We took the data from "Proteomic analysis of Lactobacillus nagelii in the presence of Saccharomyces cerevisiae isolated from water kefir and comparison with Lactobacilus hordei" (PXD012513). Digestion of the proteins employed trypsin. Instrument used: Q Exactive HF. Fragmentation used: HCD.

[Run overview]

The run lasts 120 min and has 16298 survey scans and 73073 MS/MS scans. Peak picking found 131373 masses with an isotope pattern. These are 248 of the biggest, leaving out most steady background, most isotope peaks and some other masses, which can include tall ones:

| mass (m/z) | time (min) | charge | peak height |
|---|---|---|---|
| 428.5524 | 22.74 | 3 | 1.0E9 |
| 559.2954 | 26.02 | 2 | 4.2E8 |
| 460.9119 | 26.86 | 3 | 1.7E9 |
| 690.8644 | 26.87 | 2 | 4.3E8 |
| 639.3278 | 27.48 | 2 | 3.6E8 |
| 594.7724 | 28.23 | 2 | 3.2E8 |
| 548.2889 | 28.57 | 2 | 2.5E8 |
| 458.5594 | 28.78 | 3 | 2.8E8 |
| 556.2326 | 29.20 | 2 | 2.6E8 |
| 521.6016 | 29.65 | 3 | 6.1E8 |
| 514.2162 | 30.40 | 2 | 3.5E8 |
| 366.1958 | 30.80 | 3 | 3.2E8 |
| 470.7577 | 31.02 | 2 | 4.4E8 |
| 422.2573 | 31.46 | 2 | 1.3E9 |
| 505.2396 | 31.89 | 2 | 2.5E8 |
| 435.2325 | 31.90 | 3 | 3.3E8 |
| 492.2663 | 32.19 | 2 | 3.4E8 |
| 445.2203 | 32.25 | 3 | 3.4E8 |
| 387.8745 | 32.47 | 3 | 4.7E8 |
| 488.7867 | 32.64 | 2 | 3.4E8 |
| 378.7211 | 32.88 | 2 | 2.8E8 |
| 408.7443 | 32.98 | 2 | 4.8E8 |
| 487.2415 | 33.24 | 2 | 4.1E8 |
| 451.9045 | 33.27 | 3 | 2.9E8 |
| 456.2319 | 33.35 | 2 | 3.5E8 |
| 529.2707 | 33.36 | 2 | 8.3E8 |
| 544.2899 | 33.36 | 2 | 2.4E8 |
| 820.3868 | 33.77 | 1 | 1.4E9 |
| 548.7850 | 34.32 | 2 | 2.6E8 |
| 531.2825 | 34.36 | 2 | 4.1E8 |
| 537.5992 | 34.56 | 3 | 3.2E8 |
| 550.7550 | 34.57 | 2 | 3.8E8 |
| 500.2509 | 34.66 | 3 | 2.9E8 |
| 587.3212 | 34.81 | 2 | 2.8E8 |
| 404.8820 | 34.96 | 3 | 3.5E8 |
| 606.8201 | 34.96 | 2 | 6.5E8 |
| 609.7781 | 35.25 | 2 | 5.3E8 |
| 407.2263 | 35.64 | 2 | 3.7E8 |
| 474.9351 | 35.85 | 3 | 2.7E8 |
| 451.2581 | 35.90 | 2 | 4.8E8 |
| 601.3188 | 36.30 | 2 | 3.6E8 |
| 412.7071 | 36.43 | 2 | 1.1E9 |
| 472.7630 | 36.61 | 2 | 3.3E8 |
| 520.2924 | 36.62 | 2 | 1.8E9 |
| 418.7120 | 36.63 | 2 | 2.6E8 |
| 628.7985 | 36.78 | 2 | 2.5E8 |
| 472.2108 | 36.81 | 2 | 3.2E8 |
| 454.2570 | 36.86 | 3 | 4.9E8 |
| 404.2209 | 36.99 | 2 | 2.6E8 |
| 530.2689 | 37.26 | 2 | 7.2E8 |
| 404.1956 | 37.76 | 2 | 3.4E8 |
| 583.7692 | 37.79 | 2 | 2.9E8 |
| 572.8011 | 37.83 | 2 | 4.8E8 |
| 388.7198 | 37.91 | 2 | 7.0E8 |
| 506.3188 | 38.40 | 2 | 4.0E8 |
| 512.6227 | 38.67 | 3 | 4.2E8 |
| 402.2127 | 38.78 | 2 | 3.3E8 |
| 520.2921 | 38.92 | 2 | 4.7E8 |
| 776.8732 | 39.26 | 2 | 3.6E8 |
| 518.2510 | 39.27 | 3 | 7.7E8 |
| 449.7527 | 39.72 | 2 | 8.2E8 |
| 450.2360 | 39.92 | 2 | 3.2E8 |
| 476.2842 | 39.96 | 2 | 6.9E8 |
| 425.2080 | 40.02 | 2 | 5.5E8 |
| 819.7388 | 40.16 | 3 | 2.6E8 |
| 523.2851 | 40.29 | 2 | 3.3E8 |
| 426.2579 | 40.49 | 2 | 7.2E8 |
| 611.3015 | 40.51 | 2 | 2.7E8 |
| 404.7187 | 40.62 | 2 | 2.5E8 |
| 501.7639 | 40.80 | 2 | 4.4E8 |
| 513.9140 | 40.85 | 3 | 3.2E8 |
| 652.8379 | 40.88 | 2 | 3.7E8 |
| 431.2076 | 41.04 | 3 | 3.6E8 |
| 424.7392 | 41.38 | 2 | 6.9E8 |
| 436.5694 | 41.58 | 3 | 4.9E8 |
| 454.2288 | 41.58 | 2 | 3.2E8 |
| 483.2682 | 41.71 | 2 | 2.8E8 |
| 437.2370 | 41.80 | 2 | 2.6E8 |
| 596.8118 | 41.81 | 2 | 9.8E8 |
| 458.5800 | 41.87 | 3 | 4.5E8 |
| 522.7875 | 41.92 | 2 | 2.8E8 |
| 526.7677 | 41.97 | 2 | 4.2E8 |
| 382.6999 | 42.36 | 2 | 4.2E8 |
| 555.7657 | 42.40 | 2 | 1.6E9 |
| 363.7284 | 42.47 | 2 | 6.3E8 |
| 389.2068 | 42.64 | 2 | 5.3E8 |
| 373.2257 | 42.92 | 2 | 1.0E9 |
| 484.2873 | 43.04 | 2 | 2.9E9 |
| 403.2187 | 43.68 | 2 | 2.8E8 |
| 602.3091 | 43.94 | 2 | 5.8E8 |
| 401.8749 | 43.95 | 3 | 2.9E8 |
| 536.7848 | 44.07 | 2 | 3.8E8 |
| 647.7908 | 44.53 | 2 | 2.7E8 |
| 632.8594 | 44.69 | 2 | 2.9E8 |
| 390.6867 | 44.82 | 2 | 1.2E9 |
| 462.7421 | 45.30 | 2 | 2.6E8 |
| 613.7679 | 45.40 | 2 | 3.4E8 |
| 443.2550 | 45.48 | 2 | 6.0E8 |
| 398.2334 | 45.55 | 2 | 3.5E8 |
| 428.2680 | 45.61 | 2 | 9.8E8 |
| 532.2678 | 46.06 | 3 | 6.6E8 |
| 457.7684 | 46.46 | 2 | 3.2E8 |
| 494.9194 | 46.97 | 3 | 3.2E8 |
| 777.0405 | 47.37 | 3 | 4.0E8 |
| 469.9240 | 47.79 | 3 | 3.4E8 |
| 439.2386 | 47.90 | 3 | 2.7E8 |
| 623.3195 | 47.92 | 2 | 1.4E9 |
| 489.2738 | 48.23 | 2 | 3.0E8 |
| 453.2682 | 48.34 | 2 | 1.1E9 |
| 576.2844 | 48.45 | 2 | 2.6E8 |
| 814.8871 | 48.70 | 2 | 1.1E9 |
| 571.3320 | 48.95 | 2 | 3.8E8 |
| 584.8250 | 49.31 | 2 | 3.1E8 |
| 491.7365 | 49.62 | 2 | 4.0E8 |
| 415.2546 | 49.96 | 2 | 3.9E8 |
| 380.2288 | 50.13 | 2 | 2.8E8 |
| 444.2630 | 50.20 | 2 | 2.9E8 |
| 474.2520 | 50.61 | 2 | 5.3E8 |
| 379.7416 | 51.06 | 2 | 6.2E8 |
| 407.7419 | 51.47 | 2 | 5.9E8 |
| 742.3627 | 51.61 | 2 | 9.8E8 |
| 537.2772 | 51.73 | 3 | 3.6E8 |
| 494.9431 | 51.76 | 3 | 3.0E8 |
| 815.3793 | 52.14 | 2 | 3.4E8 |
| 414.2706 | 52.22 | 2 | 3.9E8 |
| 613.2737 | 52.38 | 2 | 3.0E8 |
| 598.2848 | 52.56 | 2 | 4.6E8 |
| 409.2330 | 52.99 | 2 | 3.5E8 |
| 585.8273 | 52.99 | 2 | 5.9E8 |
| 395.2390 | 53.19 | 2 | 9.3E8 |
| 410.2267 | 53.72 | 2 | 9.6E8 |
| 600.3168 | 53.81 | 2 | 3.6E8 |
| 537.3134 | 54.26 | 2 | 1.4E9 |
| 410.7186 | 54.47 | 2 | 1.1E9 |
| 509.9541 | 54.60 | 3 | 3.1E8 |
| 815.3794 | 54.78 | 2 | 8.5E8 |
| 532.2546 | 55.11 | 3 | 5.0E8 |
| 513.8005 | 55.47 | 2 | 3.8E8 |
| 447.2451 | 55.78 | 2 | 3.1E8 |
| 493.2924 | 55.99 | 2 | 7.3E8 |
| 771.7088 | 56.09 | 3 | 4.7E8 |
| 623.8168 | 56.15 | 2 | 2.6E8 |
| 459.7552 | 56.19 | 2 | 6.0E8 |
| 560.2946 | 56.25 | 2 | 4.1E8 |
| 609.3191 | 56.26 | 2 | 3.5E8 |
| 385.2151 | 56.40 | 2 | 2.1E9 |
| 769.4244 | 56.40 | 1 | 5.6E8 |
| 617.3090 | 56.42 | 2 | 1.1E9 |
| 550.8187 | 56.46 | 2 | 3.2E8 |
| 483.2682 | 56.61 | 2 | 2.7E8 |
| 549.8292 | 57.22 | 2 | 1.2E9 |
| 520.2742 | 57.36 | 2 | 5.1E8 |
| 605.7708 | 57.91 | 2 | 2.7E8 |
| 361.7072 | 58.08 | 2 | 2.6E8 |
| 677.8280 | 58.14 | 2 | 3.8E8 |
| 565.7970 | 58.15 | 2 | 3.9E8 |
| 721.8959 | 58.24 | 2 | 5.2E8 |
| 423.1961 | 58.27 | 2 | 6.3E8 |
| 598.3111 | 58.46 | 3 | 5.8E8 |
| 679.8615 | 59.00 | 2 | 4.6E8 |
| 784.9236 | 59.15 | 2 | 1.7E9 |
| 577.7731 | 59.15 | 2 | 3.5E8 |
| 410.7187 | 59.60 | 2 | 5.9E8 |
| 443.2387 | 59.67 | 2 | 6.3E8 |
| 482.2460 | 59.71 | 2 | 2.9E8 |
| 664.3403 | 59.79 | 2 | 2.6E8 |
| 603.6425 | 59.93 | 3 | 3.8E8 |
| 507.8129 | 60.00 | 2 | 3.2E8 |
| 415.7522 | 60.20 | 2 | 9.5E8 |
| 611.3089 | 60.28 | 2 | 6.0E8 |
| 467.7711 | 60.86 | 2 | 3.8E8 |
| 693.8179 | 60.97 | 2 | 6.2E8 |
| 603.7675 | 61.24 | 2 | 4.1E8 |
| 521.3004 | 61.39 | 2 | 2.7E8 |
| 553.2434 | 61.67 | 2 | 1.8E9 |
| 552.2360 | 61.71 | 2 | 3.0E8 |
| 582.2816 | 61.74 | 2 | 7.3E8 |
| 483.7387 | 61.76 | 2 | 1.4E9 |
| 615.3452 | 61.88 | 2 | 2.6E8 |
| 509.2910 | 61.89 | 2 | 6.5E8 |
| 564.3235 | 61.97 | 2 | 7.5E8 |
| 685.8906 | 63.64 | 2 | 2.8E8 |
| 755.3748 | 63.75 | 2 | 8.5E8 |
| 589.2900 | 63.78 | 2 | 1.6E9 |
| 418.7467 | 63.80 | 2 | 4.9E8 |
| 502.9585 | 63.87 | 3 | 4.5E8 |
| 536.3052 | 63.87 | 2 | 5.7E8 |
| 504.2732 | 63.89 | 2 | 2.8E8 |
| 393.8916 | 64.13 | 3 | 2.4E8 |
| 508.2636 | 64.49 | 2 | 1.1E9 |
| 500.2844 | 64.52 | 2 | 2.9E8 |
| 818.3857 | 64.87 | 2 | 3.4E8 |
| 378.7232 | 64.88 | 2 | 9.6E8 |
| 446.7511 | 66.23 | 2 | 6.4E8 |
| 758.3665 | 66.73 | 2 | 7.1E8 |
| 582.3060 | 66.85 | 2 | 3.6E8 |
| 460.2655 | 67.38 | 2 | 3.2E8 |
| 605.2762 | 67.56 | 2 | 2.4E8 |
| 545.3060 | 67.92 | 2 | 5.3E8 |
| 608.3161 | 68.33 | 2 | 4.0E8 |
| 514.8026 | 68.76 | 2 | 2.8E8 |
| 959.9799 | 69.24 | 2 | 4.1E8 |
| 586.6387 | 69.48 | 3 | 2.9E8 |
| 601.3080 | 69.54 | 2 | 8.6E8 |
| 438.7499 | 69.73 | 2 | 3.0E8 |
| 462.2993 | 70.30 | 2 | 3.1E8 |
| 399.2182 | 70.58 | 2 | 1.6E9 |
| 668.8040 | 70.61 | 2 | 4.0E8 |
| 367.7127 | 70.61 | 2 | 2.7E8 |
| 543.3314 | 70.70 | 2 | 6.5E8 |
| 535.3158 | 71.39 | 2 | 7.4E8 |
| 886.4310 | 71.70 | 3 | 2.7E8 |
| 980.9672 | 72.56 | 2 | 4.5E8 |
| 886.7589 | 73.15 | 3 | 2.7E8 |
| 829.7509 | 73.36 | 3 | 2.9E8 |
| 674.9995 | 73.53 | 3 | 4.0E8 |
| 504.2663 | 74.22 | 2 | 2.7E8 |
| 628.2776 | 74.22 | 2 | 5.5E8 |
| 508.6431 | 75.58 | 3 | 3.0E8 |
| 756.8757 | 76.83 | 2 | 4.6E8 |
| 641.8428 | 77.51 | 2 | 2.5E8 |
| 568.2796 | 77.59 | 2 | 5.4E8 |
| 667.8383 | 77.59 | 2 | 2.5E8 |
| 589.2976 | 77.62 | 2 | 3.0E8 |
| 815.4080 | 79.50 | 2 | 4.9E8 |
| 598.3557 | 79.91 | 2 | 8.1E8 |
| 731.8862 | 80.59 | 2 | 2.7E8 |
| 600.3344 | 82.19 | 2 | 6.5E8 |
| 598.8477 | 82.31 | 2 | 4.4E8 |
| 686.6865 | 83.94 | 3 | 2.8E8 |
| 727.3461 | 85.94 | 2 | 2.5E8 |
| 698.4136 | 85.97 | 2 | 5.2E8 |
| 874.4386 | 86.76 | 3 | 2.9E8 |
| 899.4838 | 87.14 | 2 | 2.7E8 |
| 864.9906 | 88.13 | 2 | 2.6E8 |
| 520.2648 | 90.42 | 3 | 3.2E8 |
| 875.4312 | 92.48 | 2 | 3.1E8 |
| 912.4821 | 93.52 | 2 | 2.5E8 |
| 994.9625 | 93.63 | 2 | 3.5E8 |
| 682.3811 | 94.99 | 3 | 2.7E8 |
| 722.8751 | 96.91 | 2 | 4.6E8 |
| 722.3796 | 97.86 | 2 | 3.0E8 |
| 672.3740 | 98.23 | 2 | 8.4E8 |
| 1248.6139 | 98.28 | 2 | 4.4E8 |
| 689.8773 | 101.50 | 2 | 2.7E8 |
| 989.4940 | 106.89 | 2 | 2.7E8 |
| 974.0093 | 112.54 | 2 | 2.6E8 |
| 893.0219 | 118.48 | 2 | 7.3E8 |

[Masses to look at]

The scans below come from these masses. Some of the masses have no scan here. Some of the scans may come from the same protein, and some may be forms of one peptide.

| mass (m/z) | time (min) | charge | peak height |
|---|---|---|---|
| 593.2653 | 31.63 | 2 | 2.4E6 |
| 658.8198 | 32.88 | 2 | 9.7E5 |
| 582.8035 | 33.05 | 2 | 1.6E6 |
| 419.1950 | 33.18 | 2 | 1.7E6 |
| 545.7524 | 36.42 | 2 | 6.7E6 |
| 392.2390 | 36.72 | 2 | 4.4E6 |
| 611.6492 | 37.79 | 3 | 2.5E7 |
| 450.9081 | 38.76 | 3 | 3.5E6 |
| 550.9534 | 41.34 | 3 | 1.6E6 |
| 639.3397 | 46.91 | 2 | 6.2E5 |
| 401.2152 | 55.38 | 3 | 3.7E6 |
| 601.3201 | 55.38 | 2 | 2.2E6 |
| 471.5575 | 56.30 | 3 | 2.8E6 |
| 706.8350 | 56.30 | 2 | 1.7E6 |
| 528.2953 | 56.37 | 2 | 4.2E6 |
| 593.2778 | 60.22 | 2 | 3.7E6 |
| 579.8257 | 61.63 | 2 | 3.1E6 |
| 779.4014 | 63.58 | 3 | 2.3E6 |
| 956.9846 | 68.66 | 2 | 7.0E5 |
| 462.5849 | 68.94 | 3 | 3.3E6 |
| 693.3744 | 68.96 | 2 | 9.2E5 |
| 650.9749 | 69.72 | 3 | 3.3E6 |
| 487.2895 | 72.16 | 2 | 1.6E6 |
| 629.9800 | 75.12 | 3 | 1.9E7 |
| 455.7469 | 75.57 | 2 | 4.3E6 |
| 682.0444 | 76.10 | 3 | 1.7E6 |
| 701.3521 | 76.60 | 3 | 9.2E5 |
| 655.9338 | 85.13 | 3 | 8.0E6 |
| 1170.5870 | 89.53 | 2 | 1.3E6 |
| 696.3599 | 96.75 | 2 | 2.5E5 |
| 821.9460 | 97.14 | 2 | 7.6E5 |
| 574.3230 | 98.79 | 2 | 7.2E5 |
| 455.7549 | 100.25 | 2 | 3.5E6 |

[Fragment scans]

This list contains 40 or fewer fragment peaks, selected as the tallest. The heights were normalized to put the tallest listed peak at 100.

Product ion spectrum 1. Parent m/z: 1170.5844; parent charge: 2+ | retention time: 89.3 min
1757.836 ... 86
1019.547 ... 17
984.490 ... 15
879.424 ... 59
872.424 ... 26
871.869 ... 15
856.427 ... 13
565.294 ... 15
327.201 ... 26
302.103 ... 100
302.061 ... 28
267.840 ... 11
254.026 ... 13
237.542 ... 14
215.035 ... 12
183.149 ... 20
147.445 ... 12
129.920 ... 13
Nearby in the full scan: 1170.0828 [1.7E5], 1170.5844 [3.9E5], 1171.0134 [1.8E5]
Assignments: no ion series assigned
Possible identities: unassigned

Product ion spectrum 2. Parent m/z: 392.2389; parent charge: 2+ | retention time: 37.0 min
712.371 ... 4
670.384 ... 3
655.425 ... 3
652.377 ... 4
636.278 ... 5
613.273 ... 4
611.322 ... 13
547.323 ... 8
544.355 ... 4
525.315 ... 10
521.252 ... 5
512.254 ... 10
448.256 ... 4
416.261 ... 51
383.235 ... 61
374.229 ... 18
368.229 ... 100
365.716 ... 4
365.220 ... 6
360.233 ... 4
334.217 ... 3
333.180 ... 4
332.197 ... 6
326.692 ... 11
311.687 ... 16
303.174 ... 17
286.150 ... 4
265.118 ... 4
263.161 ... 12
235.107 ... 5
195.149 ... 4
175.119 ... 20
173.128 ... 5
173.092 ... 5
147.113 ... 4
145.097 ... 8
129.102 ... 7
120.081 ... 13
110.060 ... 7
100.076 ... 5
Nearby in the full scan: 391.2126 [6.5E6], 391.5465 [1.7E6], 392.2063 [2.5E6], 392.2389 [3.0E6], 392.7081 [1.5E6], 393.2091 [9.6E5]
Assignments: {"y1-H2O+": 129.102, "y1+": 147.113, "parent-H2O++": 383.235, "y7+": 670.384}
Possible identities:
1. LQPGVAAK [40%]
Apparently also in the isolation window: ATVM[Oxidation]FAK [z=2] - b2+ 173.092, y3+ 365.220, y4+ 512.254, y5+ 611.322, y6+ 712.371

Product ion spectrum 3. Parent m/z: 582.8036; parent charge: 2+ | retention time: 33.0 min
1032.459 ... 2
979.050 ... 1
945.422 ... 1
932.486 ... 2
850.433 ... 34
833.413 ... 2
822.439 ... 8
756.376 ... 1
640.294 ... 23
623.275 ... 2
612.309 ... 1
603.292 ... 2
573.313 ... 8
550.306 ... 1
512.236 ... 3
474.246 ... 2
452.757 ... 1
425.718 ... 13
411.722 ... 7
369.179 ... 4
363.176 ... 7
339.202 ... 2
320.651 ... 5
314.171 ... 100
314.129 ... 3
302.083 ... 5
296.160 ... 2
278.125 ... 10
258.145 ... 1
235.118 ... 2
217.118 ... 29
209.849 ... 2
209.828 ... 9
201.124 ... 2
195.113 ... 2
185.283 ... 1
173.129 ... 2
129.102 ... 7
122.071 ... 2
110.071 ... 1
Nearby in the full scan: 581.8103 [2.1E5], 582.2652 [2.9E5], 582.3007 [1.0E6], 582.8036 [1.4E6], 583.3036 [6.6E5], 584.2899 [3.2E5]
Assignments: no ion series assigned
Possible identities: unknown

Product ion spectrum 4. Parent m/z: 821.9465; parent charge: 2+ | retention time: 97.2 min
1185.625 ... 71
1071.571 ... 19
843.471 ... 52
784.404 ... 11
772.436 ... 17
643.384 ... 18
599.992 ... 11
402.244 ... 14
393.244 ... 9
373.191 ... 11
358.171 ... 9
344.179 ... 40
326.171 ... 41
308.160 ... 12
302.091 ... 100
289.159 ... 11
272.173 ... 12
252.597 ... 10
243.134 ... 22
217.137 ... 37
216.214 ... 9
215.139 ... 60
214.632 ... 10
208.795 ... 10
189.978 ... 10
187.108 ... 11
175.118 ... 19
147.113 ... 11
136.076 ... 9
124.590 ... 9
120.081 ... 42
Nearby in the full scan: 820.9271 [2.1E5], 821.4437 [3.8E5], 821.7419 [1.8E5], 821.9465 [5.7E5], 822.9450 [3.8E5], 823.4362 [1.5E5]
Assignments: {"y1+": 175.118, "a2+": 215.139, "b2+": 243.134, "y2+": 289.159, "b3-H2O+": 326.171, "b3+": 344.179, "y3+": 402.244, "y6+": 643.384, "y7+": 772.436, "y8+": 843.471, "y10+": 1071.571, "y11+": 1185.625}
Possible identities:
1. EITINDIAEGAIINR picked at isotope +1 [99%]

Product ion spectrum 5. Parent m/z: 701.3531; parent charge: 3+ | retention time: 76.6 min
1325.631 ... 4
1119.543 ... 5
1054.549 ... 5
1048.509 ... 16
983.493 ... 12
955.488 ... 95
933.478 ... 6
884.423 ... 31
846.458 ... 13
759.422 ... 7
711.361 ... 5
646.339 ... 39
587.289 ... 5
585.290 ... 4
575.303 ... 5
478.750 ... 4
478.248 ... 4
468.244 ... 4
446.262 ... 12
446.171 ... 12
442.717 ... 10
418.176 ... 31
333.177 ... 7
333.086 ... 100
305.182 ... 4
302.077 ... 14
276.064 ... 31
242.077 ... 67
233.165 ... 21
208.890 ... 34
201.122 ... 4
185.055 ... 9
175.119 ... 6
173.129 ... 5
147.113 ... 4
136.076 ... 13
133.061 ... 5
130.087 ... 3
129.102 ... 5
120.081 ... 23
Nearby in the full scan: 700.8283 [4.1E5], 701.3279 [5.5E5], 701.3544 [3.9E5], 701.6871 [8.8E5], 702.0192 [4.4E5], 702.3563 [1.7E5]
Assignments: {"Imm-F": 120.081, "y1-H2O+": 129.102, "y1-NH3+": 130.087, "y1+": 147.113, "a2+": 233.165, "y3+": 333.177, "b8++": 442.717, "y4+": 446.262, "y5+": 575.303, "b11++": 585.290, "y6+": 646.339, "y7+": 759.422, "y8+": 846.458, "b8+": 884.423, "y9+": 933.478, "b9+": 983.493, "y10+": 1048.509, "y11+": 1119.543, "b13-H2O+": 1325.631}
Possible identities:
1. FIQSHAAEVADSSIAELGEK [99%]
Apparently also in the isolation window: DC[Carbamidomethyl]GIPFATAYGTK [z=2] - b2+ 276.064, y3+ 305.182, b3+ 333.086, b4+ 446.171, y4+ 468.244, y9+ 955.488

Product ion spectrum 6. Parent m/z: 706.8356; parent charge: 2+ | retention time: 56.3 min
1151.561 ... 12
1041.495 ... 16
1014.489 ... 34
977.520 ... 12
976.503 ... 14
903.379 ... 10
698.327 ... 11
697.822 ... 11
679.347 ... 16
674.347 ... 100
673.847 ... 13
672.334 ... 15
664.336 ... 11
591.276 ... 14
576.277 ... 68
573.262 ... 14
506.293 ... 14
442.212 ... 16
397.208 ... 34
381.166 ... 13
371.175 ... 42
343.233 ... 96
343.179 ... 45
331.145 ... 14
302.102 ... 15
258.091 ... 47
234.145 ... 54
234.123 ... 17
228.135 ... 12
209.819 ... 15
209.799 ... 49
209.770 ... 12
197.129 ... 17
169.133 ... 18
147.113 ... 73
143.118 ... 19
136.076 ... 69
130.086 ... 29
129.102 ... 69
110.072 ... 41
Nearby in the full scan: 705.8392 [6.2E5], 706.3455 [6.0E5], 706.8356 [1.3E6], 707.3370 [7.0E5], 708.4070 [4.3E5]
Assignments: {"Imm-H": 110.072, "y1-H2O+": 129.102, "y1-NH3+": 130.086, "Imm-Y": 136.076, "y1+": 147.113, "a2+": 234.123, "y2+": 234.145, "b3-H2O+": 381.166, "y3+": 397.208, "y7-NH3++": 442.212, "y9++": 576.277, "parent-H2O++": 697.822, "parent-H2O++ isotope": 698.327, "b7+": 903.379, "y8+": 1014.489}
Possible identities:
1. NFHNENFLYSK [99%]

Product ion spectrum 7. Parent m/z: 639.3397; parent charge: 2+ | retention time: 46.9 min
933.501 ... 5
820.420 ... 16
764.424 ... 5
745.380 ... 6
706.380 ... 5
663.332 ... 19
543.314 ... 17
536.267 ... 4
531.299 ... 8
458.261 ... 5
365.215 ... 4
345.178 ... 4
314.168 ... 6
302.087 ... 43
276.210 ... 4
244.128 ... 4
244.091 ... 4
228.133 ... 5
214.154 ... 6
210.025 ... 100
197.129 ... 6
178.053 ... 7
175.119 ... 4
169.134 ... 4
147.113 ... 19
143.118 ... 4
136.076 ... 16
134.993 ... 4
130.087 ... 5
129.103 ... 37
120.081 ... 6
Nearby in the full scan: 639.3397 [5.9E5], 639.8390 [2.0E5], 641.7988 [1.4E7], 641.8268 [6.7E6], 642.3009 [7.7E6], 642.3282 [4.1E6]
Assignments: {"y1-H2O+": 129.103, "y1-NH3+": 130.087, "Imm-Y": 136.076, "y1+": 147.113, "b3+": 345.178, "b4+": 458.261, "y9++": 531.299, "y5+": 543.314, "y6+": 706.380, "y7+": 820.420, "y8+": 933.501}
Possible identities:
1. TDKINYPGIEK [99%]

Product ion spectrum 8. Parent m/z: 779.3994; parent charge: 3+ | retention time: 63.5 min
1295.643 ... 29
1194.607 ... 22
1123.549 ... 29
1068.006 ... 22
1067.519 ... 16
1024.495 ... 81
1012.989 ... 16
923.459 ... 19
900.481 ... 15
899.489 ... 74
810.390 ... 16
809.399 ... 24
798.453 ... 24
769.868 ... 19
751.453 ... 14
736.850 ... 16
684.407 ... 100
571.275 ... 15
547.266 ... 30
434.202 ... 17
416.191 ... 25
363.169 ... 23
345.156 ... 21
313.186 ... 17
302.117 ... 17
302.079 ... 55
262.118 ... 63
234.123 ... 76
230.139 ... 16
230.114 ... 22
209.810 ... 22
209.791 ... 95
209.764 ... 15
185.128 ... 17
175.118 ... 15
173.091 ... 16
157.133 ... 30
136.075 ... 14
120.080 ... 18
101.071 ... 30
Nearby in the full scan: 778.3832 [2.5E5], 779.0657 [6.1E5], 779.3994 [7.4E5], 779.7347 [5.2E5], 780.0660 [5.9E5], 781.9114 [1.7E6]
Assignments: {"Imm-Q": 101.071, "a2+": 157.133, "y1+": 175.118, "b2+": 185.128, "b3+": 313.186, "b10++": 547.266, "y6+": 684.407, "y7+": 798.453, "b7-H2O+": 810.390, "y8+": 899.489, "y17-NH3++": 923.459, "y19-NH3++": 1067.519}
Possible identities:
1. IAQC[Carbamidomethyl]QNIGHAETITNPVIAER picked at isotope +1 [90%]

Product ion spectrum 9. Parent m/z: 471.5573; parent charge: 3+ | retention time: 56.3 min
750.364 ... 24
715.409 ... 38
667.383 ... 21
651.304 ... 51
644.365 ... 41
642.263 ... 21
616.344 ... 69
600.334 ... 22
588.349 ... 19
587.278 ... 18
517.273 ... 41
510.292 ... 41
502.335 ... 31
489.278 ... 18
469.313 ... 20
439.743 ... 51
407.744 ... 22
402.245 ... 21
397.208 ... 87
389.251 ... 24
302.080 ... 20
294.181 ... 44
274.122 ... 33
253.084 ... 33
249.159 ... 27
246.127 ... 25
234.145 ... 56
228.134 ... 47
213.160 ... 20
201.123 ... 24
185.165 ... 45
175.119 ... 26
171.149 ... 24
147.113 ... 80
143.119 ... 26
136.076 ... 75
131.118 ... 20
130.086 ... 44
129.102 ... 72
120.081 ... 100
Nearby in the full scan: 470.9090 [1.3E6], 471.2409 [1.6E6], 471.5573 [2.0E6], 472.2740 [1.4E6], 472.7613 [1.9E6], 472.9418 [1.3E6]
Same neutral mass as scan 6, at another charge and at about the same time. The peaks in common include scan 6's y1+, y2+ and y3+.
Assignments: {"Imm-F": 120.081, "y1-H2O+": 129.102, "y1-NH3+": 130.086, "Imm-Y": 136.076, "y1+": 147.113, "y2+": 234.145, "y3+": 397.208, "y4+": 510.292, "b5+": 642.263}
Possible identities:
1. NFHNENFLYSK [99%]

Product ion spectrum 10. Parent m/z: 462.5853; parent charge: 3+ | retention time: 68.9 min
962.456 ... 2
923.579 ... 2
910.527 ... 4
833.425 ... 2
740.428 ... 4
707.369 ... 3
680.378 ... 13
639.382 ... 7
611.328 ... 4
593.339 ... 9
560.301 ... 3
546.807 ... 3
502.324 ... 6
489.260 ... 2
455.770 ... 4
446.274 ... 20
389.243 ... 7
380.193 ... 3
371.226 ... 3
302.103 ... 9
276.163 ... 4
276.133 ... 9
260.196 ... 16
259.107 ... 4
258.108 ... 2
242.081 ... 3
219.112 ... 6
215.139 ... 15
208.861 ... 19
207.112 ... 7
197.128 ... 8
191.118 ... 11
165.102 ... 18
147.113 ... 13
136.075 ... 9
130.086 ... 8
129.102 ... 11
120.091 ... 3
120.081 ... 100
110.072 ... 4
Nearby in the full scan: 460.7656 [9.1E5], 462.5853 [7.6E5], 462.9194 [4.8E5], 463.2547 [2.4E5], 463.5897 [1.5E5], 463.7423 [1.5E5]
Assignments: {"Imm-H": 110.072, "Imm-F": 120.081, "y1-H2O+": 129.102, "y1-NH3+": 130.086, "y1+": 147.113, "LT-H2O internal": 197.128, "LT internal": 215.139, "QE internal": 258.108, "b2-NH3+": 259.107, "y2+": 260.196, "b2+": 276.133, "y3-H2O+": 371.226, "HLE internal": 380.193, "y3+": 389.243, "y8++": 455.770, "y4+": 502.324, "y10-H2O++": 546.807, "y5+": 639.382, "y6+": 740.428, "y8+": 910.527}
Possible identities:
1. FQEAGLTHLEIK [99%]

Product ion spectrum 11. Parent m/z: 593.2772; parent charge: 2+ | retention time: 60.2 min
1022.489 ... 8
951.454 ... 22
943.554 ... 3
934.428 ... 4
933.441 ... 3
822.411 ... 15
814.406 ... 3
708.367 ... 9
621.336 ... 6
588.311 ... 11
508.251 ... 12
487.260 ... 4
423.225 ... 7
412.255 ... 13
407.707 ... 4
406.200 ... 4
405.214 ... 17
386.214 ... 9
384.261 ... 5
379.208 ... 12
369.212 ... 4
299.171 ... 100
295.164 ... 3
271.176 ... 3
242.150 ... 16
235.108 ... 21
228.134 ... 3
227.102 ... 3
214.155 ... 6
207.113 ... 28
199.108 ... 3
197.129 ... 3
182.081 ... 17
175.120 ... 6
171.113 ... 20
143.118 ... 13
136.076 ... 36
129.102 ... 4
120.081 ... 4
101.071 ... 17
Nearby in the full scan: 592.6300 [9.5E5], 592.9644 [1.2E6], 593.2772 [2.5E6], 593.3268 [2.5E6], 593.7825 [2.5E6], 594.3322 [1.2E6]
Assignments: {"Imm-F": 120.081, "Imm-Y": 136.076, "y1+": 175.120, "a2+": 207.113, "b2+": 235.108, "y3+": 379.208, "y4+": 508.251, "y5+": 621.336, "y6+": 708.367, "y7+": 822.411, "y8-H2O+": 933.441, "y8-NH3+": 934.428, "y8+": 951.454, "y9+": 1022.489}
Possible identities:
1. YAENSLEGFR [99%]
Apparently also in the isolation window: EKVGVMFGNPETTPGGR [z=3] - y4+ 386.214, y5+ 487.260, y6+ 588.311, y8+ 814.406

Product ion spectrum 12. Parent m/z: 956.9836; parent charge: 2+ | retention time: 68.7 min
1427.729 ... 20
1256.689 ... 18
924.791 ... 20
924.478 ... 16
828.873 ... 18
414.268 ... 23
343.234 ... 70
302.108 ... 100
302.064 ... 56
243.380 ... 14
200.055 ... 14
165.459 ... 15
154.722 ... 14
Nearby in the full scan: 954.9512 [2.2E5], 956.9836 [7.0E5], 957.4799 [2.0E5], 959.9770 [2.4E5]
Assignments: {"y3+": 343.234, "y4+": 414.268, "y12+": 1256.689, "y14+": 1427.729}
Possible identities:
1. EDIQGNSQNLDTLAAPVK [60%]

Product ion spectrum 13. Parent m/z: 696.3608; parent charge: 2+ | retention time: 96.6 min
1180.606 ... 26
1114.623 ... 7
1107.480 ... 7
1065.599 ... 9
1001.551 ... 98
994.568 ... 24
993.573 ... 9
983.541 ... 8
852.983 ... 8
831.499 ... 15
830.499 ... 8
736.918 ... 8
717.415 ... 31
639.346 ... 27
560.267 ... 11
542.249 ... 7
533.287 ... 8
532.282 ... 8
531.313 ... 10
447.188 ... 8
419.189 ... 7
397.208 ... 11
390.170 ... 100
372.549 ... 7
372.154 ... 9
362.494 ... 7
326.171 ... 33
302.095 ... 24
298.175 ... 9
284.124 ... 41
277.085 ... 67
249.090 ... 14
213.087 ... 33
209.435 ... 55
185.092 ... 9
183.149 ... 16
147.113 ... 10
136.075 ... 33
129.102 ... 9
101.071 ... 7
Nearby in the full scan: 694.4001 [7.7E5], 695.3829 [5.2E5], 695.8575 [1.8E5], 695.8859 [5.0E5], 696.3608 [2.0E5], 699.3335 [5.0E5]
Assignments: {"y1-H2O+": 129.102, "y1+": 147.113, "b2-CH4SO+": 213.087, "a2+": 249.090, "b2+": 277.085, "IPS internal": 298.175, "b3-CH4SO+": 326.171, "b3+": 390.170, "PSLDE internal": 542.249, "y9-H2O+": 983.541, "y9+": 1001.551, "b11-CH4SO+": 1180.606}
Possible identities:
1. M[Oxidation]EIPSLDELISK picked at isotope +1 [60%]

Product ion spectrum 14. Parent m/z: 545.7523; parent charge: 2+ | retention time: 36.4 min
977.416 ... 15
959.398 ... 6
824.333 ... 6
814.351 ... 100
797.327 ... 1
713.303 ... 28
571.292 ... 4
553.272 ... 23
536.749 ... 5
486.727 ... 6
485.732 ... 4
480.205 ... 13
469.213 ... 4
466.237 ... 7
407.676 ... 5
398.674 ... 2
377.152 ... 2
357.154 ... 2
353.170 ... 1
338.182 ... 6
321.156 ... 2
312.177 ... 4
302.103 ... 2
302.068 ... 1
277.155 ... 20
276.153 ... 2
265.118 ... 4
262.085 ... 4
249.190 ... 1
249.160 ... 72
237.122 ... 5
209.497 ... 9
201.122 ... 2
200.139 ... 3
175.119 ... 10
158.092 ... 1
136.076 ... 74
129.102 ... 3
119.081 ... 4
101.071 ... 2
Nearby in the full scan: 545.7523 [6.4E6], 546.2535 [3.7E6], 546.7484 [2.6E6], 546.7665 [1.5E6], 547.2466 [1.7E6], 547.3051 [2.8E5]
Assignments: {"Imm-Q": 101.071, "Imm-Y": 136.076, "y1-NH3+": 158.092, "y1+": 175.119, "YT-CO internal": 237.122, "a2+": 249.160, "TC[Carbamidomethyl] internal": 262.085, "YT internal": 265.118, "b2+": 277.155, "y2-NH3+": 321.156, "y2+": 338.182, "y5++": 357.154, "y6-H2O++": 398.674, "y6++": 407.676, "y3+": 466.237, "y7-H2O++": 480.205, "parent-H2O++": 536.749, "y4+": 553.272, "y5+": 713.303, "y6-NH3+": 797.327, "y6+": 814.351, "y7-H2O+": 959.398, "y7+": 977.416}
Possible identities:
1. LYTC[Carbamidomethyl]SQYR [99%]

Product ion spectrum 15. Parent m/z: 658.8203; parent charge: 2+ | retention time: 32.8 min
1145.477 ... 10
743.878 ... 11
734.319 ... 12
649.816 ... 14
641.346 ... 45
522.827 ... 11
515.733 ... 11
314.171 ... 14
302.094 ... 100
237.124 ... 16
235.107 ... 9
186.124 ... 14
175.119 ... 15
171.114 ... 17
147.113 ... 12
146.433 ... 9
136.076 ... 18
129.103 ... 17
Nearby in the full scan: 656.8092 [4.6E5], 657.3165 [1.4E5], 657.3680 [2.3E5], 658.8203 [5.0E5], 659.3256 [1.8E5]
Assignments: no ion series assigned
Possible identities: unknown

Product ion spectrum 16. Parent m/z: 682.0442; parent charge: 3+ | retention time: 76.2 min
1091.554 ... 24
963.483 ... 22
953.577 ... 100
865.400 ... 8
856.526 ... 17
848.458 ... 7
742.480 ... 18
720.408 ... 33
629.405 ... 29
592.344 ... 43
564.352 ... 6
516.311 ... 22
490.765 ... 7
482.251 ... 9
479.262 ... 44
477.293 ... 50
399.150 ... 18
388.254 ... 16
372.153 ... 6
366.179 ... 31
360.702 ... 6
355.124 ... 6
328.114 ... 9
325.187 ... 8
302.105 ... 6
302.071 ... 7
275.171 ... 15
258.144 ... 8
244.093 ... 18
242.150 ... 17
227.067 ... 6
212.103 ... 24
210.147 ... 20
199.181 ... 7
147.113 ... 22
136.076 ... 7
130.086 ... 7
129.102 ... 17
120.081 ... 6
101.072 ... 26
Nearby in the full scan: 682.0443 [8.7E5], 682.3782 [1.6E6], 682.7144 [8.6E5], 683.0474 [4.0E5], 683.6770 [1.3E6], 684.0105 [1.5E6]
Assignments: {"Imm-Q": 101.072, "y1-H2O+": 129.102, "y1-NH3+": 130.086, "y1+": 147.113, "PN internal": 212.103, "IQ internal": 242.150, "QD internal": 244.093, "y2-NH3+": 258.144, "y2+": 275.171, "PNL internal": 325.187, "b6++": 360.702, "b3+": 366.179, "QQD internal": 372.153, "y3+": 388.254, "y8++": 477.293, "b4+": 479.262, "b8++": 482.251, "y4+": 516.311, "a5+": 564.352, "b5+": 592.344, "y5+": 629.405, "b6+": 720.408, "y6+": 742.480, "b7+": 848.458, "y7+": 856.526, "y8+": 953.577, "b8+": 963.483, "b9+": 1091.554}
Possible identities:
1. IDHLIQQDQPNLLQIQK [99%]

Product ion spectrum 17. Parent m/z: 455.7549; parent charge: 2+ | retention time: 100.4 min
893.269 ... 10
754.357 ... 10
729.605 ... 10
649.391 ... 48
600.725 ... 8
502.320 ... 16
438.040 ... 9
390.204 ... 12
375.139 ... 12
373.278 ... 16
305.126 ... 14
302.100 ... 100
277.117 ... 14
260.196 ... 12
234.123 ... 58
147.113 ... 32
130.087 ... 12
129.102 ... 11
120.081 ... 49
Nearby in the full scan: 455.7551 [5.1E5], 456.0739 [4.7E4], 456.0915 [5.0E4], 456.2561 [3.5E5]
Assignments: {"Imm-F": 120.081, "y1-H2O+": 129.102, "y1-NH3+": 130.087, "y1+": 147.113, "a2+": 234.123, "y2+": 260.196, "FE internal": 277.117, "y3+": 373.278, "FEL internal": 390.204, "y4+": 502.320, "y5+": 649.391}
Possible identities:
1. NFFELLK [99%]

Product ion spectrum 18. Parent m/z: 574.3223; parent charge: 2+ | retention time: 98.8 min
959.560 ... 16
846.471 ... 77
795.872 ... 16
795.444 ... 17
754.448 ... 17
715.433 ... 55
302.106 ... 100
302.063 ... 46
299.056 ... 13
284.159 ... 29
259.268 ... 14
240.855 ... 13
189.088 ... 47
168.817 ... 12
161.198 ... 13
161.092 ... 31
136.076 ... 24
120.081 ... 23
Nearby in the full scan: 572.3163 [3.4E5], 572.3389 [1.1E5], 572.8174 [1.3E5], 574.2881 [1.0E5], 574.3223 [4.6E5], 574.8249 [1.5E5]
Assignments: {"a2+": 161.092, "b2+": 189.088, "b3-H2O+": 284.159, "y6+": 715.433, "y7+": 846.471, "y8+": 959.560}
Possible identities:
1. TSLMNLIEVK [90%]

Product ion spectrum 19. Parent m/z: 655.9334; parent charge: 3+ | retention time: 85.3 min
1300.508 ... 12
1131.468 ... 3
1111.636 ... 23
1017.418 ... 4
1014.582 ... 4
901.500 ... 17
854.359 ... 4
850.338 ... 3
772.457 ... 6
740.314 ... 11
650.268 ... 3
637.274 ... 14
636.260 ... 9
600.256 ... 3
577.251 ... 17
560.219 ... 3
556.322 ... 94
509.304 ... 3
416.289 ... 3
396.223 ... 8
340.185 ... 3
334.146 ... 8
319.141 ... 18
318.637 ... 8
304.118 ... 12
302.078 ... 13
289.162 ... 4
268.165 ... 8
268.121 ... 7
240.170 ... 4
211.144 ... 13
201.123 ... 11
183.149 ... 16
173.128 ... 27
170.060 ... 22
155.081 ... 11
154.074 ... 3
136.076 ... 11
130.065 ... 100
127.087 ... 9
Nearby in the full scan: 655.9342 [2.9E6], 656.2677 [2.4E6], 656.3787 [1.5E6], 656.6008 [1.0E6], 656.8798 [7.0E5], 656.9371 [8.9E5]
Assignments: no ion series assigned
Possible identities: no reliable match
Part of the spectrum fits: TVPLEDQLGVLK [z=2] - b2+ 201.123, y4+ 416.289, y7+ 772.457, y8+ 901.500, y9+ 1014.582, y10+ 1111.636

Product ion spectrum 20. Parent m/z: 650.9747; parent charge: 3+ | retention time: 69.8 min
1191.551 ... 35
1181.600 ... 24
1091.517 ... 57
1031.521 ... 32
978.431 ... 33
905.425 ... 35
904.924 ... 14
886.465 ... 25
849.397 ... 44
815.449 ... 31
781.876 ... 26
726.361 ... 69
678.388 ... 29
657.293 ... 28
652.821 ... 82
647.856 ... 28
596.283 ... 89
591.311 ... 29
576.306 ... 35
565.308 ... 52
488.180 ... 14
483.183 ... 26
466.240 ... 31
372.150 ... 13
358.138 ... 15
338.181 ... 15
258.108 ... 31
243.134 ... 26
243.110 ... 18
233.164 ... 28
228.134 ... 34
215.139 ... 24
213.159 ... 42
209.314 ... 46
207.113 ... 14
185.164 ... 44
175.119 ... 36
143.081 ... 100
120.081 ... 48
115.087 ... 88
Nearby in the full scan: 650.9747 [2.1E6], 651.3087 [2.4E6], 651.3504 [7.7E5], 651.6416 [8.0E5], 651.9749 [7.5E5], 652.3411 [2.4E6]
Assignments: {"a2+": 115.087, "Imm-F": 120.081, "b2+": 143.081, "y1+": 175.119, "LV-CO internal": 185.164, "LV internal": 213.159, "VQ internal": 228.134, "NQ internal": 243.110, "b3+": 258.108, "y2+": 338.181, "DNQ internal": 358.138, "b4+": 372.150, "y3+": 466.240, "b5-NH3+": 483.183, "y4+": 565.308, "y9++": 596.283, "y10++": 652.821, "y5+": 678.388, "y11++": 726.361, "y12-NH3++": 781.876, "y6+": 815.449, "y14++": 904.924, "y8+": 1031.521, "y9+": 1191.551}
Possible identities:
1. AADNQFIC[Carbamidomethyl]SEHLVQYR [99%]

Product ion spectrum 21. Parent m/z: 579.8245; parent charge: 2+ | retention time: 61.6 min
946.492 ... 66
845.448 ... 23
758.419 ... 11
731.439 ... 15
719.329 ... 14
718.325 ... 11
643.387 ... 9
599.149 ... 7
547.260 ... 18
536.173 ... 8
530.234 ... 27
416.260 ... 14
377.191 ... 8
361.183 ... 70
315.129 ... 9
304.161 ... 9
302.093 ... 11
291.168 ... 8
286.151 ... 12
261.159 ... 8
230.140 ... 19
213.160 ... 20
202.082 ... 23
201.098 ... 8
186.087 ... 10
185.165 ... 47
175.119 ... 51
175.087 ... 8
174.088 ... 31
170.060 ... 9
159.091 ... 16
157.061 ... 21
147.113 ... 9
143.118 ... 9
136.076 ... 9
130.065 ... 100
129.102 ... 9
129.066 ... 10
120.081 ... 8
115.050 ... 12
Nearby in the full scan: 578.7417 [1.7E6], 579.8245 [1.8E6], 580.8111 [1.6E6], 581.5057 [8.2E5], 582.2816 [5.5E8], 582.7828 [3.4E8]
Assignments: {"y1+": 175.119, "a2+": 185.165, "b2+": 213.160, "y2-NH3+": 286.151, "y3+": 416.260, "y5+": 643.387, "y6+": 758.419, "y7+": 845.448, "y8+": 946.492}
Possible identities:
1. VLTSDNILQR [99%]

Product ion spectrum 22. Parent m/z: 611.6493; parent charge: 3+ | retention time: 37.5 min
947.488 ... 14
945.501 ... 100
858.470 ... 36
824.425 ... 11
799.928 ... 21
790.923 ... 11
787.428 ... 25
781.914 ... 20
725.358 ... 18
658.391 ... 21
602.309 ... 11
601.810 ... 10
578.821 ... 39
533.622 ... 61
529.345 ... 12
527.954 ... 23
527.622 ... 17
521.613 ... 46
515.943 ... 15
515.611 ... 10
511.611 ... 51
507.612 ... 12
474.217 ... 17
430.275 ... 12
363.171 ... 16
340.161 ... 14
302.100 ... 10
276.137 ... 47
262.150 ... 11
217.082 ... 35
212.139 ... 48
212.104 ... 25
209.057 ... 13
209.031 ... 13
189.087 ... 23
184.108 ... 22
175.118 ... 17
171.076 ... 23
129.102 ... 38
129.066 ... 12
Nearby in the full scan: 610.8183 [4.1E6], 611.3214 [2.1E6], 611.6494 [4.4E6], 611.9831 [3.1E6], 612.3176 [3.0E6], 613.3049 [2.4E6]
Assignments: no ion series assigned
Possible identities: none found
Part of the spectrum fits: M[Oxidation]KSAEEVAALR [z=2] - y1+ 175.118, b2+ 276.137, b3+ 363.171, y4+ 430.275, y5+ 529.345, y6+ 658.391, y7+ 787.428, y8+ 858.470, y9+ 945.501

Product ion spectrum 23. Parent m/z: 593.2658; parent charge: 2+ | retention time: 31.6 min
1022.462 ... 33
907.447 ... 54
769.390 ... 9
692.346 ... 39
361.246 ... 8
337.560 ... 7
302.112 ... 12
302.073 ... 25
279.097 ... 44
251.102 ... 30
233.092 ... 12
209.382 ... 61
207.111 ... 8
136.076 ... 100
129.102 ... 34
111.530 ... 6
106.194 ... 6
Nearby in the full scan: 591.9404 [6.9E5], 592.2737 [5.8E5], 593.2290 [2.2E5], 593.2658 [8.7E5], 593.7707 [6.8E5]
Assignments: {"y1-H2O+": 129.102, "Imm-Y": 136.076, "a2+": 251.102, "b2+": 279.097, "y3+": 361.246, "y6+": 692.346, "y9+": 1022.462}
Possible identities:
1. YDSQSEDTLK [90%]

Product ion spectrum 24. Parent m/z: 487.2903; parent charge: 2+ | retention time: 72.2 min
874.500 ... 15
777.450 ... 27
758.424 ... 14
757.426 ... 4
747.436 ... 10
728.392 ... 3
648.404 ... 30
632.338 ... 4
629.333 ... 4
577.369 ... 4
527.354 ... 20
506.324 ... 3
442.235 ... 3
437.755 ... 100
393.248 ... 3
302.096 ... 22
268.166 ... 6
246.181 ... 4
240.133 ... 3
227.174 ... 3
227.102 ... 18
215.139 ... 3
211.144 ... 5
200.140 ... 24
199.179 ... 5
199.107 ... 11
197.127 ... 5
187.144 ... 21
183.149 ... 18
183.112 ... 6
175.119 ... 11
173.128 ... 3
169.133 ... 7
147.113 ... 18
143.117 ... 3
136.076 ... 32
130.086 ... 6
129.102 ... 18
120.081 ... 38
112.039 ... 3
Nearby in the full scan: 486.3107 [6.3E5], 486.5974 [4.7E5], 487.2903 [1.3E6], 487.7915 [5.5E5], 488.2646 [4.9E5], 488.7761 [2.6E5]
Assignments: {"Imm-F": 120.081, "y1-H2O+": 129.102, "y1-NH3+": 130.086, "y1+": 147.113, "a2+": 169.133, "b2+": 197.127, "PE-CO internal": 199.107, "PE internal": 227.102, "y2+": 246.181, "y3+": 393.248, "y8++": 437.755, "y5+": 577.369, "y6+": 648.404, "b7+": 728.392, "y7+": 777.450, "y8+": 874.500}
Possible identities:
1. VPEAALFVK [99%]

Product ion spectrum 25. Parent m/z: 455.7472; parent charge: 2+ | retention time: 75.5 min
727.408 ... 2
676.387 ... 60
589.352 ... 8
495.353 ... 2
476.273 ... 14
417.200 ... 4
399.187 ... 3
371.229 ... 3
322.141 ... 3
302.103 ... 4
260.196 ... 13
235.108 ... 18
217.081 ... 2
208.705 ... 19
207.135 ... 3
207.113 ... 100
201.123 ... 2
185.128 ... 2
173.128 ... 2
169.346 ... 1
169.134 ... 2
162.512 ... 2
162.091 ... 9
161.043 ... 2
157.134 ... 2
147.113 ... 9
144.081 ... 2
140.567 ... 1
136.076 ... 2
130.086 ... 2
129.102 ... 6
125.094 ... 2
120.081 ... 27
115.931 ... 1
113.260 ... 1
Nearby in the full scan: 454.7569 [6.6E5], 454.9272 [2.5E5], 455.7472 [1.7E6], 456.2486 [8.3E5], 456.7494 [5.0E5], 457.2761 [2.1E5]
Assignments: {"Imm-F": 120.081, "y1-H2O+": 129.102, "y1-NH3+": 130.086, "y1+": 147.113, "SL-CO internal": 173.128, "SL internal": 201.123, "a2+": 207.113, "SE internal": 217.081, "b2+": 235.108, "y2+": 260.196, "b3+": 322.141, "y3-H2O+": 371.229, "SLSE internal": 417.200, "y4+": 476.273, "y5+": 589.352, "y6+": 676.387}
Possible identities:
1. SFSLSELK [99%]

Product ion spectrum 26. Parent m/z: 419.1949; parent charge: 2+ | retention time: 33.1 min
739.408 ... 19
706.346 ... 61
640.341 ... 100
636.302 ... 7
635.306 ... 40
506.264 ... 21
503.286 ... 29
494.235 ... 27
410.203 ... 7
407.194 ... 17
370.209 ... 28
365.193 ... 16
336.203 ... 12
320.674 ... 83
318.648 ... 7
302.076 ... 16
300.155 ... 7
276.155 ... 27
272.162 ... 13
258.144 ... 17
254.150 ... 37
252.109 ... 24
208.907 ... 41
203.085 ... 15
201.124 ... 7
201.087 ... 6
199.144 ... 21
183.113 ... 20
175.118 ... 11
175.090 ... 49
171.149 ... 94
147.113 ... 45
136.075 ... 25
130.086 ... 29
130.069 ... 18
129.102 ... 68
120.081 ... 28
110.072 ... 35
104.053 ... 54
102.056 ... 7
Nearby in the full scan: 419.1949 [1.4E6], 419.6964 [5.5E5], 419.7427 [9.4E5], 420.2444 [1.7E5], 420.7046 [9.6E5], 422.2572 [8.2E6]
Assignments: {"Imm-E": 102.056, "Imm-M": 104.053, "y1-H2O+": 129.102, "y1-NH3+": 130.086, "y1+": 147.113, "a2+": 175.090, "b2+": 203.085, "y2-H2O+": 258.144, "y2+": 276.155, "AEV internal": 300.155, "y3+": 407.194, "y4+": 506.264, "y5+": 635.306, "y6+": 706.346}
Possible identities:
1. MAEVMEK [99%]

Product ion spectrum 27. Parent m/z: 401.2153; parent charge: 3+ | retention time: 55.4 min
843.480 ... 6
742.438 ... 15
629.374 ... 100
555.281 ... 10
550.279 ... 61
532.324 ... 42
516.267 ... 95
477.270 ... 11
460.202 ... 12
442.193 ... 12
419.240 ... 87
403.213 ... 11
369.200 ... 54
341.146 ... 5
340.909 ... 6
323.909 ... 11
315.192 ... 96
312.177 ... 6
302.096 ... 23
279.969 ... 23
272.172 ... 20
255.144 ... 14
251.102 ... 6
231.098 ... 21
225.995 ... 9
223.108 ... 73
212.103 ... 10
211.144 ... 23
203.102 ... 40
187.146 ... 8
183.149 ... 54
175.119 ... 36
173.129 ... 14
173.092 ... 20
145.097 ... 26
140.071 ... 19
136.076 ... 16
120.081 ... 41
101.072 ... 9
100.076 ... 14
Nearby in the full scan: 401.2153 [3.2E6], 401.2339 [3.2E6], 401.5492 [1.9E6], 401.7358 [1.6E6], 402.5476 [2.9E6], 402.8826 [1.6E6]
Assignments: {"Imm-Q": 101.072, "Imm-F": 120.081, "y1+": 175.119, "a2+": 203.102, "b2+": 231.098, "y2+": 312.177, "b3-H2O+": 341.146, "y3+": 369.200, "b4-H2O+": 442.193, "b4+": 460.202, "y8-H2O++": 477.270, "y4+": 516.267, "b5-H2O+": 555.281, "y6+": 742.438, "y7+": 843.480}
Possible identities:
1. TEQTLIFGHR [99%]

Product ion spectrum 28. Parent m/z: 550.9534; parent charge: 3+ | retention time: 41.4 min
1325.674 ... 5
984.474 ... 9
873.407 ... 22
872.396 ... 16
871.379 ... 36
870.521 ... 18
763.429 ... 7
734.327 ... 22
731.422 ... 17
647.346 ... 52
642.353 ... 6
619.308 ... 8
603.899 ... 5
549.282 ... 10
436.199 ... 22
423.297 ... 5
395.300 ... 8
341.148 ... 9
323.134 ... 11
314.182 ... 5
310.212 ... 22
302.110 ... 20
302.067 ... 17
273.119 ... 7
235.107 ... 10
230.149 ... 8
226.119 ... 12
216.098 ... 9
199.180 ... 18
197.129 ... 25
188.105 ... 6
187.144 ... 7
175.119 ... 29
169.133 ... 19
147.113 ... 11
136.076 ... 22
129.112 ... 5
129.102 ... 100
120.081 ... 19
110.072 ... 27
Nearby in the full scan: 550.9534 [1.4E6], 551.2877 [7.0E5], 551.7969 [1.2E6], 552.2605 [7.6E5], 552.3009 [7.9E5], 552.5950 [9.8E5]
Assignments: {"Imm-H": 110.072, "Imm-R": 129.112, "y1+": 175.119, "y2-NH3+": 273.119, "PVI internal": 310.212, "b3-NH3+": 341.148, "PVII internal": 423.297, "y7++": 436.199, "y9++": 549.282, "y5+": 619.308, "y11++": 647.346, "y6+": 734.327, "b7-NH3+": 763.429, "y7+": 871.379, "y8+": 984.474}
Possible identities:
1. DNKPVIIHDETVDR [99%]

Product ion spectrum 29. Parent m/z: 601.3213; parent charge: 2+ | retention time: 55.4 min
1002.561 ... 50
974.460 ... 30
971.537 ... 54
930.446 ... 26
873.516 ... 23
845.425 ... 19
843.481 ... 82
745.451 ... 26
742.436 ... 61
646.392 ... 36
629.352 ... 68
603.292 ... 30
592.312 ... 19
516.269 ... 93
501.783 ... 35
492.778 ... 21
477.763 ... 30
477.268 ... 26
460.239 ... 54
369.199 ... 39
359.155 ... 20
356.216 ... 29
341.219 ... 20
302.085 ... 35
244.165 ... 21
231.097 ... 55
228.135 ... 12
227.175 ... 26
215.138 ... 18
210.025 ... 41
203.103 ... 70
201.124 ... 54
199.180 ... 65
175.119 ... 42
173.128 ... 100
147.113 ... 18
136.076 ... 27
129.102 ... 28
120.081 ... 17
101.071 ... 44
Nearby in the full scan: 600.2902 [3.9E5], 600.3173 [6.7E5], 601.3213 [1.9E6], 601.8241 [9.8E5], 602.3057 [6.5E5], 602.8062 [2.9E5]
Same neutral mass as scan 27, at another charge and at about the same time. Shared peaks include scan 27's b2+, y1+, y3+, y4+, y6+ and y7+.
Assignments: {"Imm-Q": 101.071, "Imm-F": 120.081, "y1+": 175.119, "LI-CO internal": 199.180, "a2+": 203.103, "TL internal": 215.138, "LI internal": 227.175, "b2+": 231.097, "b3+": 359.155, "y3+": 369.199, "y8-H2O++": 477.268, "y8-NH3++": 477.763, "y4+": 516.269, "parent-H2O++": 592.312, "y5+": 629.352, "y6+": 742.436, "y7+": 843.481, "y8+": 971.537}
Possible identities:
1. TEQTLIFGHR [99%]

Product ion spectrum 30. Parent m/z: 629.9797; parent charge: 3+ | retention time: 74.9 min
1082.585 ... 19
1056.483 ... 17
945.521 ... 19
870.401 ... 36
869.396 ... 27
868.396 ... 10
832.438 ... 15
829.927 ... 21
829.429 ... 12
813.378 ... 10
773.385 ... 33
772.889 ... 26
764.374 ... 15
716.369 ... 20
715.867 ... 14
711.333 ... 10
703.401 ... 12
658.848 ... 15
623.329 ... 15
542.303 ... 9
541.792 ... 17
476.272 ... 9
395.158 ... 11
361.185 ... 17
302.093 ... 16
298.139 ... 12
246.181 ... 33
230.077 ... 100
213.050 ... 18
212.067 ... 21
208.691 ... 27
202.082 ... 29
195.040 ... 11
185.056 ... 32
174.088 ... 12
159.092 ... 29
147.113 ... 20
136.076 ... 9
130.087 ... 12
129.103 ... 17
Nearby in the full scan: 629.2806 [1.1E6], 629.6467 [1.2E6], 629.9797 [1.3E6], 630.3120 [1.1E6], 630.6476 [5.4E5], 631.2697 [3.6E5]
Assignments: {"y1-H2O+": 129.103, "y1-NH3+": 130.087, "Imm-Y": 136.076, "y1+": 147.113, "a2+": 202.082, "b2-H2O+": 212.067, "b2-NH3+": 213.050, "b2+": 230.077, "y2+": 246.181, "y4+": 476.272, "y9++": 541.792, "y10++": 623.329, "y11++": 658.848, "y6+": 703.401, "y12++": 715.867, "y12++ isotope": 716.369, "y13-NH3++": 764.374, "y13++": 772.889, "y13++ isotope": 773.385, "y14++": 829.429, "y14++ isotope": 829.927, "y7+": 832.438, "y8+": 945.521, "y9+": 1082.585}
Possible identities:
1. DNLNNAYHLENLTEVK picked at isotope +1 [90%]

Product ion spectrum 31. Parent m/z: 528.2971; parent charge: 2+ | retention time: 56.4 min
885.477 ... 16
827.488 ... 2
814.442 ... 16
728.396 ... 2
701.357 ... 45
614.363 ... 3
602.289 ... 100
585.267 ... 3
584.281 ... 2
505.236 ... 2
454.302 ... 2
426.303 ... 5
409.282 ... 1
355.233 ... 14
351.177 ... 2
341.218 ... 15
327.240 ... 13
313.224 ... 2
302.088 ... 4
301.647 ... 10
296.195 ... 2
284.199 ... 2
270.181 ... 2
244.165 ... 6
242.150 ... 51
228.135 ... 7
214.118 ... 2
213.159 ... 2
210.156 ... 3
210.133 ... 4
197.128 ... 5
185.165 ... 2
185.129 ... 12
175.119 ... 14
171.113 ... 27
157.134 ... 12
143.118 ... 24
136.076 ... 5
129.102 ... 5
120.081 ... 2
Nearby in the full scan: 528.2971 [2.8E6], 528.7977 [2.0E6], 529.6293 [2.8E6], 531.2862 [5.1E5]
Assignments: {"a2+": 143.118, "IA-CO internal": 157.134, "b2+": 171.113, "y1+": 175.119, "IA internal": 185.129, "IV-CO internal": 185.165, "VP internal": 197.128, "IV internal": 213.159, "b3+": 242.150, "AIV internal": 284.199, "y5++": 301.647, "a4+": 327.240, "b4+": 355.233, "b5+": 454.302, "y4+": 505.236, "y5-H2O+": 584.281, "y5-NH3+": 585.267, "y5+": 602.289, "y6+": 701.357, "y7+": 814.442, "y8+": 885.477}
Possible identities:
1. GIAIVPTNDR [99%]

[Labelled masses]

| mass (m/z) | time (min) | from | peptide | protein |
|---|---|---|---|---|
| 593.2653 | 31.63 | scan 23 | YDSQSEDTLK | Heme ABC transporter ATP-binding protein (A0A3Q8C972) |
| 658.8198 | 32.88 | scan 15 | no label | - |
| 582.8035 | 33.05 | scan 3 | no label | - |
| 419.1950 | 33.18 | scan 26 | MAEVMEK | L-Rha 1,3-L-rhamnosyltransferase (A0A3S6QT17) |
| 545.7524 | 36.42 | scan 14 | LYTC[Carbamidomethyl]SQYR | L-Rha 1,3-L-rhamnosyltransferase (A0A3S6QT17) |
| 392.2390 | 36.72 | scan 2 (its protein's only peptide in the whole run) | LQPGVAAK (only a guess) | leuC, if the peptide is right (rests on one peptide) |
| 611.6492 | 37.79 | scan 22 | no label | - |
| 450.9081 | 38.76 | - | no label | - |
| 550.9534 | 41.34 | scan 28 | DNKPVIIHDETVDR | Glycerophosphodiester phosphodiesterase (A0A3S6QLX8) |
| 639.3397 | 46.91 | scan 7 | TDKINYPGIEK | Glycerophosphodiester phosphodiesterase (A0A3S6QLX8) |
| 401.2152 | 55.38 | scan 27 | TEQTLIFGHR | Glycerophosphodiester phosphodiesterase (A0A3S6QLX8) |
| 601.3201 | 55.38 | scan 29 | TEQTLIFGHR | Glycerophosphodiester phosphodiesterase (A0A3S6QLX8) |
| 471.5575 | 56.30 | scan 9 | NFHNENFLYSK | L-Rha 1,3-L-rhamnosyltransferase (A0A3S6QT17) |
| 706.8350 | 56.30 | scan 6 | NFHNENFLYSK | L-Rha 1,3-L-rhamnosyltransferase (A0A3S6QT17) |
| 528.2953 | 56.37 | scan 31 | GIAIVPTNDR | PTS system sucrose-specific EIIBCA component (A0A3S6QRS5) |
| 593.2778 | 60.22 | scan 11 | YAENSLEGFR | Glycerophosphodiester phosphodiesterase (A0A3S6QLX8) |
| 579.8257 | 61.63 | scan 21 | VLTSDNILQR | Heme ABC transporter ATP-binding protein (A0A3Q8C972) |
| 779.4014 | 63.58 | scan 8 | IAQC[Carbamidomethyl]QNIGHAETITNPVIAER picked at isotope +1 | Heme ABC transporter ATP-binding protein (A0A3Q8C972) |
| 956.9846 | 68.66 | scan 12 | EDIQGNSQNLDTLAAPVK (uncertain) | PTS system sucrose-specific EIIBCA component (A0A3S6QRS5), if the peptide is right |
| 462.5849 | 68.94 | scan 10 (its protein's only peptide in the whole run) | FQEAGLTHLEIK | Biotin carboxyl carrier protein of acetyl-CoA carboxylase (A0A3S6QRV9) (rests on one peptide) |
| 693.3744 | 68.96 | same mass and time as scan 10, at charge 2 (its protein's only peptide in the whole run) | FQEAGLTHLEIK | Biotin carboxyl carrier protein of acetyl-CoA carboxylase (A0A3S6QRV9) (rests on one peptide) |
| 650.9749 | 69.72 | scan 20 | AADNQFIC[Carbamidomethyl]SEHLVQYR | Cyclic nucleotide-binding protein (A0A3Q8CA02) |
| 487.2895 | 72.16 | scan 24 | VPEAALFVK | Glycerophosphodiester phosphodiesterase (A0A3S6QLX8) |
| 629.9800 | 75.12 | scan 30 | DNLNNAYHLENLTEVK picked at isotope +1 | Transcriptional regulator (A0A3Q8CWW5) |
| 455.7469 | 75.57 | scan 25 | SFSLSELK | Glycerophosphodiester phosphodiesterase (A0A3S6QLX8) |
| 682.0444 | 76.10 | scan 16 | IDHLIQQDQPNLLQIQK | Cyclic nucleotide-binding protein (A0A3Q8CA02) |
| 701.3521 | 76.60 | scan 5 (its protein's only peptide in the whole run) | FIQSHAAEVADSSIAELGEK | Transcriptional regulator (A0A3S6QRM9) (rests on one peptide) |
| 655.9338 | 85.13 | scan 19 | no label | - |
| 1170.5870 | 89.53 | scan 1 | no label | - |
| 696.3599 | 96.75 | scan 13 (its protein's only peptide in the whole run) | M[Oxidation]EIPSLDELISK picked at isotope +1 (uncertain) | Biotin carboxyl carrier protein of acetyl-CoA carboxylase (A0A3S6QRV9), if the peptide is right (rests on one peptide) |
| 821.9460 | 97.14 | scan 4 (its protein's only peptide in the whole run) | EITINDIAEGAIINR picked at isotope +1 | HTH tetR-type domain-containing protein (A0A3S6QNI9) (rests on one peptide) |
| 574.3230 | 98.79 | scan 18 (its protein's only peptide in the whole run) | TSLMNLIEVK | HTH tetR-type domain-containing protein (A0A3S6QNI9) (rests on one peptide) |
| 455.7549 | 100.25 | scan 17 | NFFELLK | L-Rha 1,3-L-rhamnosyltransferase (A0A3S6QT17) |

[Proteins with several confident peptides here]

- Scans 4 and 18: 2 peptides of HTH tetR-type domain-containing protein (BSQ49_04175, A0A3S6QNI9, Liquorilactobacillus hordei). These scans cover residues 18-27 and 31-45 of its 193 residues.
- Scans 6, 9, 14, 17 and 26: 4 peptides of L-Rha 1,3-L-rhamnosyltransferase (BSQ49_04005, A0A3S6QT17, Liquorilactobacillus hordei). These scans cover residues 74-80, 104-110, 138-148 and 297-304 of its 326 residues.
- Scans 7, 11, 24, 25, 27, 28 and 29: 6 peptides of Glycerophosphodiester phosphodiesterase (BSQ49_00780, A0A3S6QLX8, Liquorilactobacillus hordei). These scans cover residues 2-11, 17-26, 45-58, 68-75, 108-118 and 163-171 of its 228 residues.
- Scans 8, 21 and 23: 3 peptides of Heme ABC transporter ATP-binding protein (BSQ49_04525, A0A3Q8C972, Liquorilactobacillus hordei). These scans cover residues 15-24, 261-281 and 523-532 of its 567 residues.
- Scans 16 and 20: 2 peptides of Cyclic nucleotide-binding protein (BSQ49_09200, A0A3Q8CA02, Liquorilactobacillus hordei). These scans cover residues 44-59 and 205-221 of its 250 residues.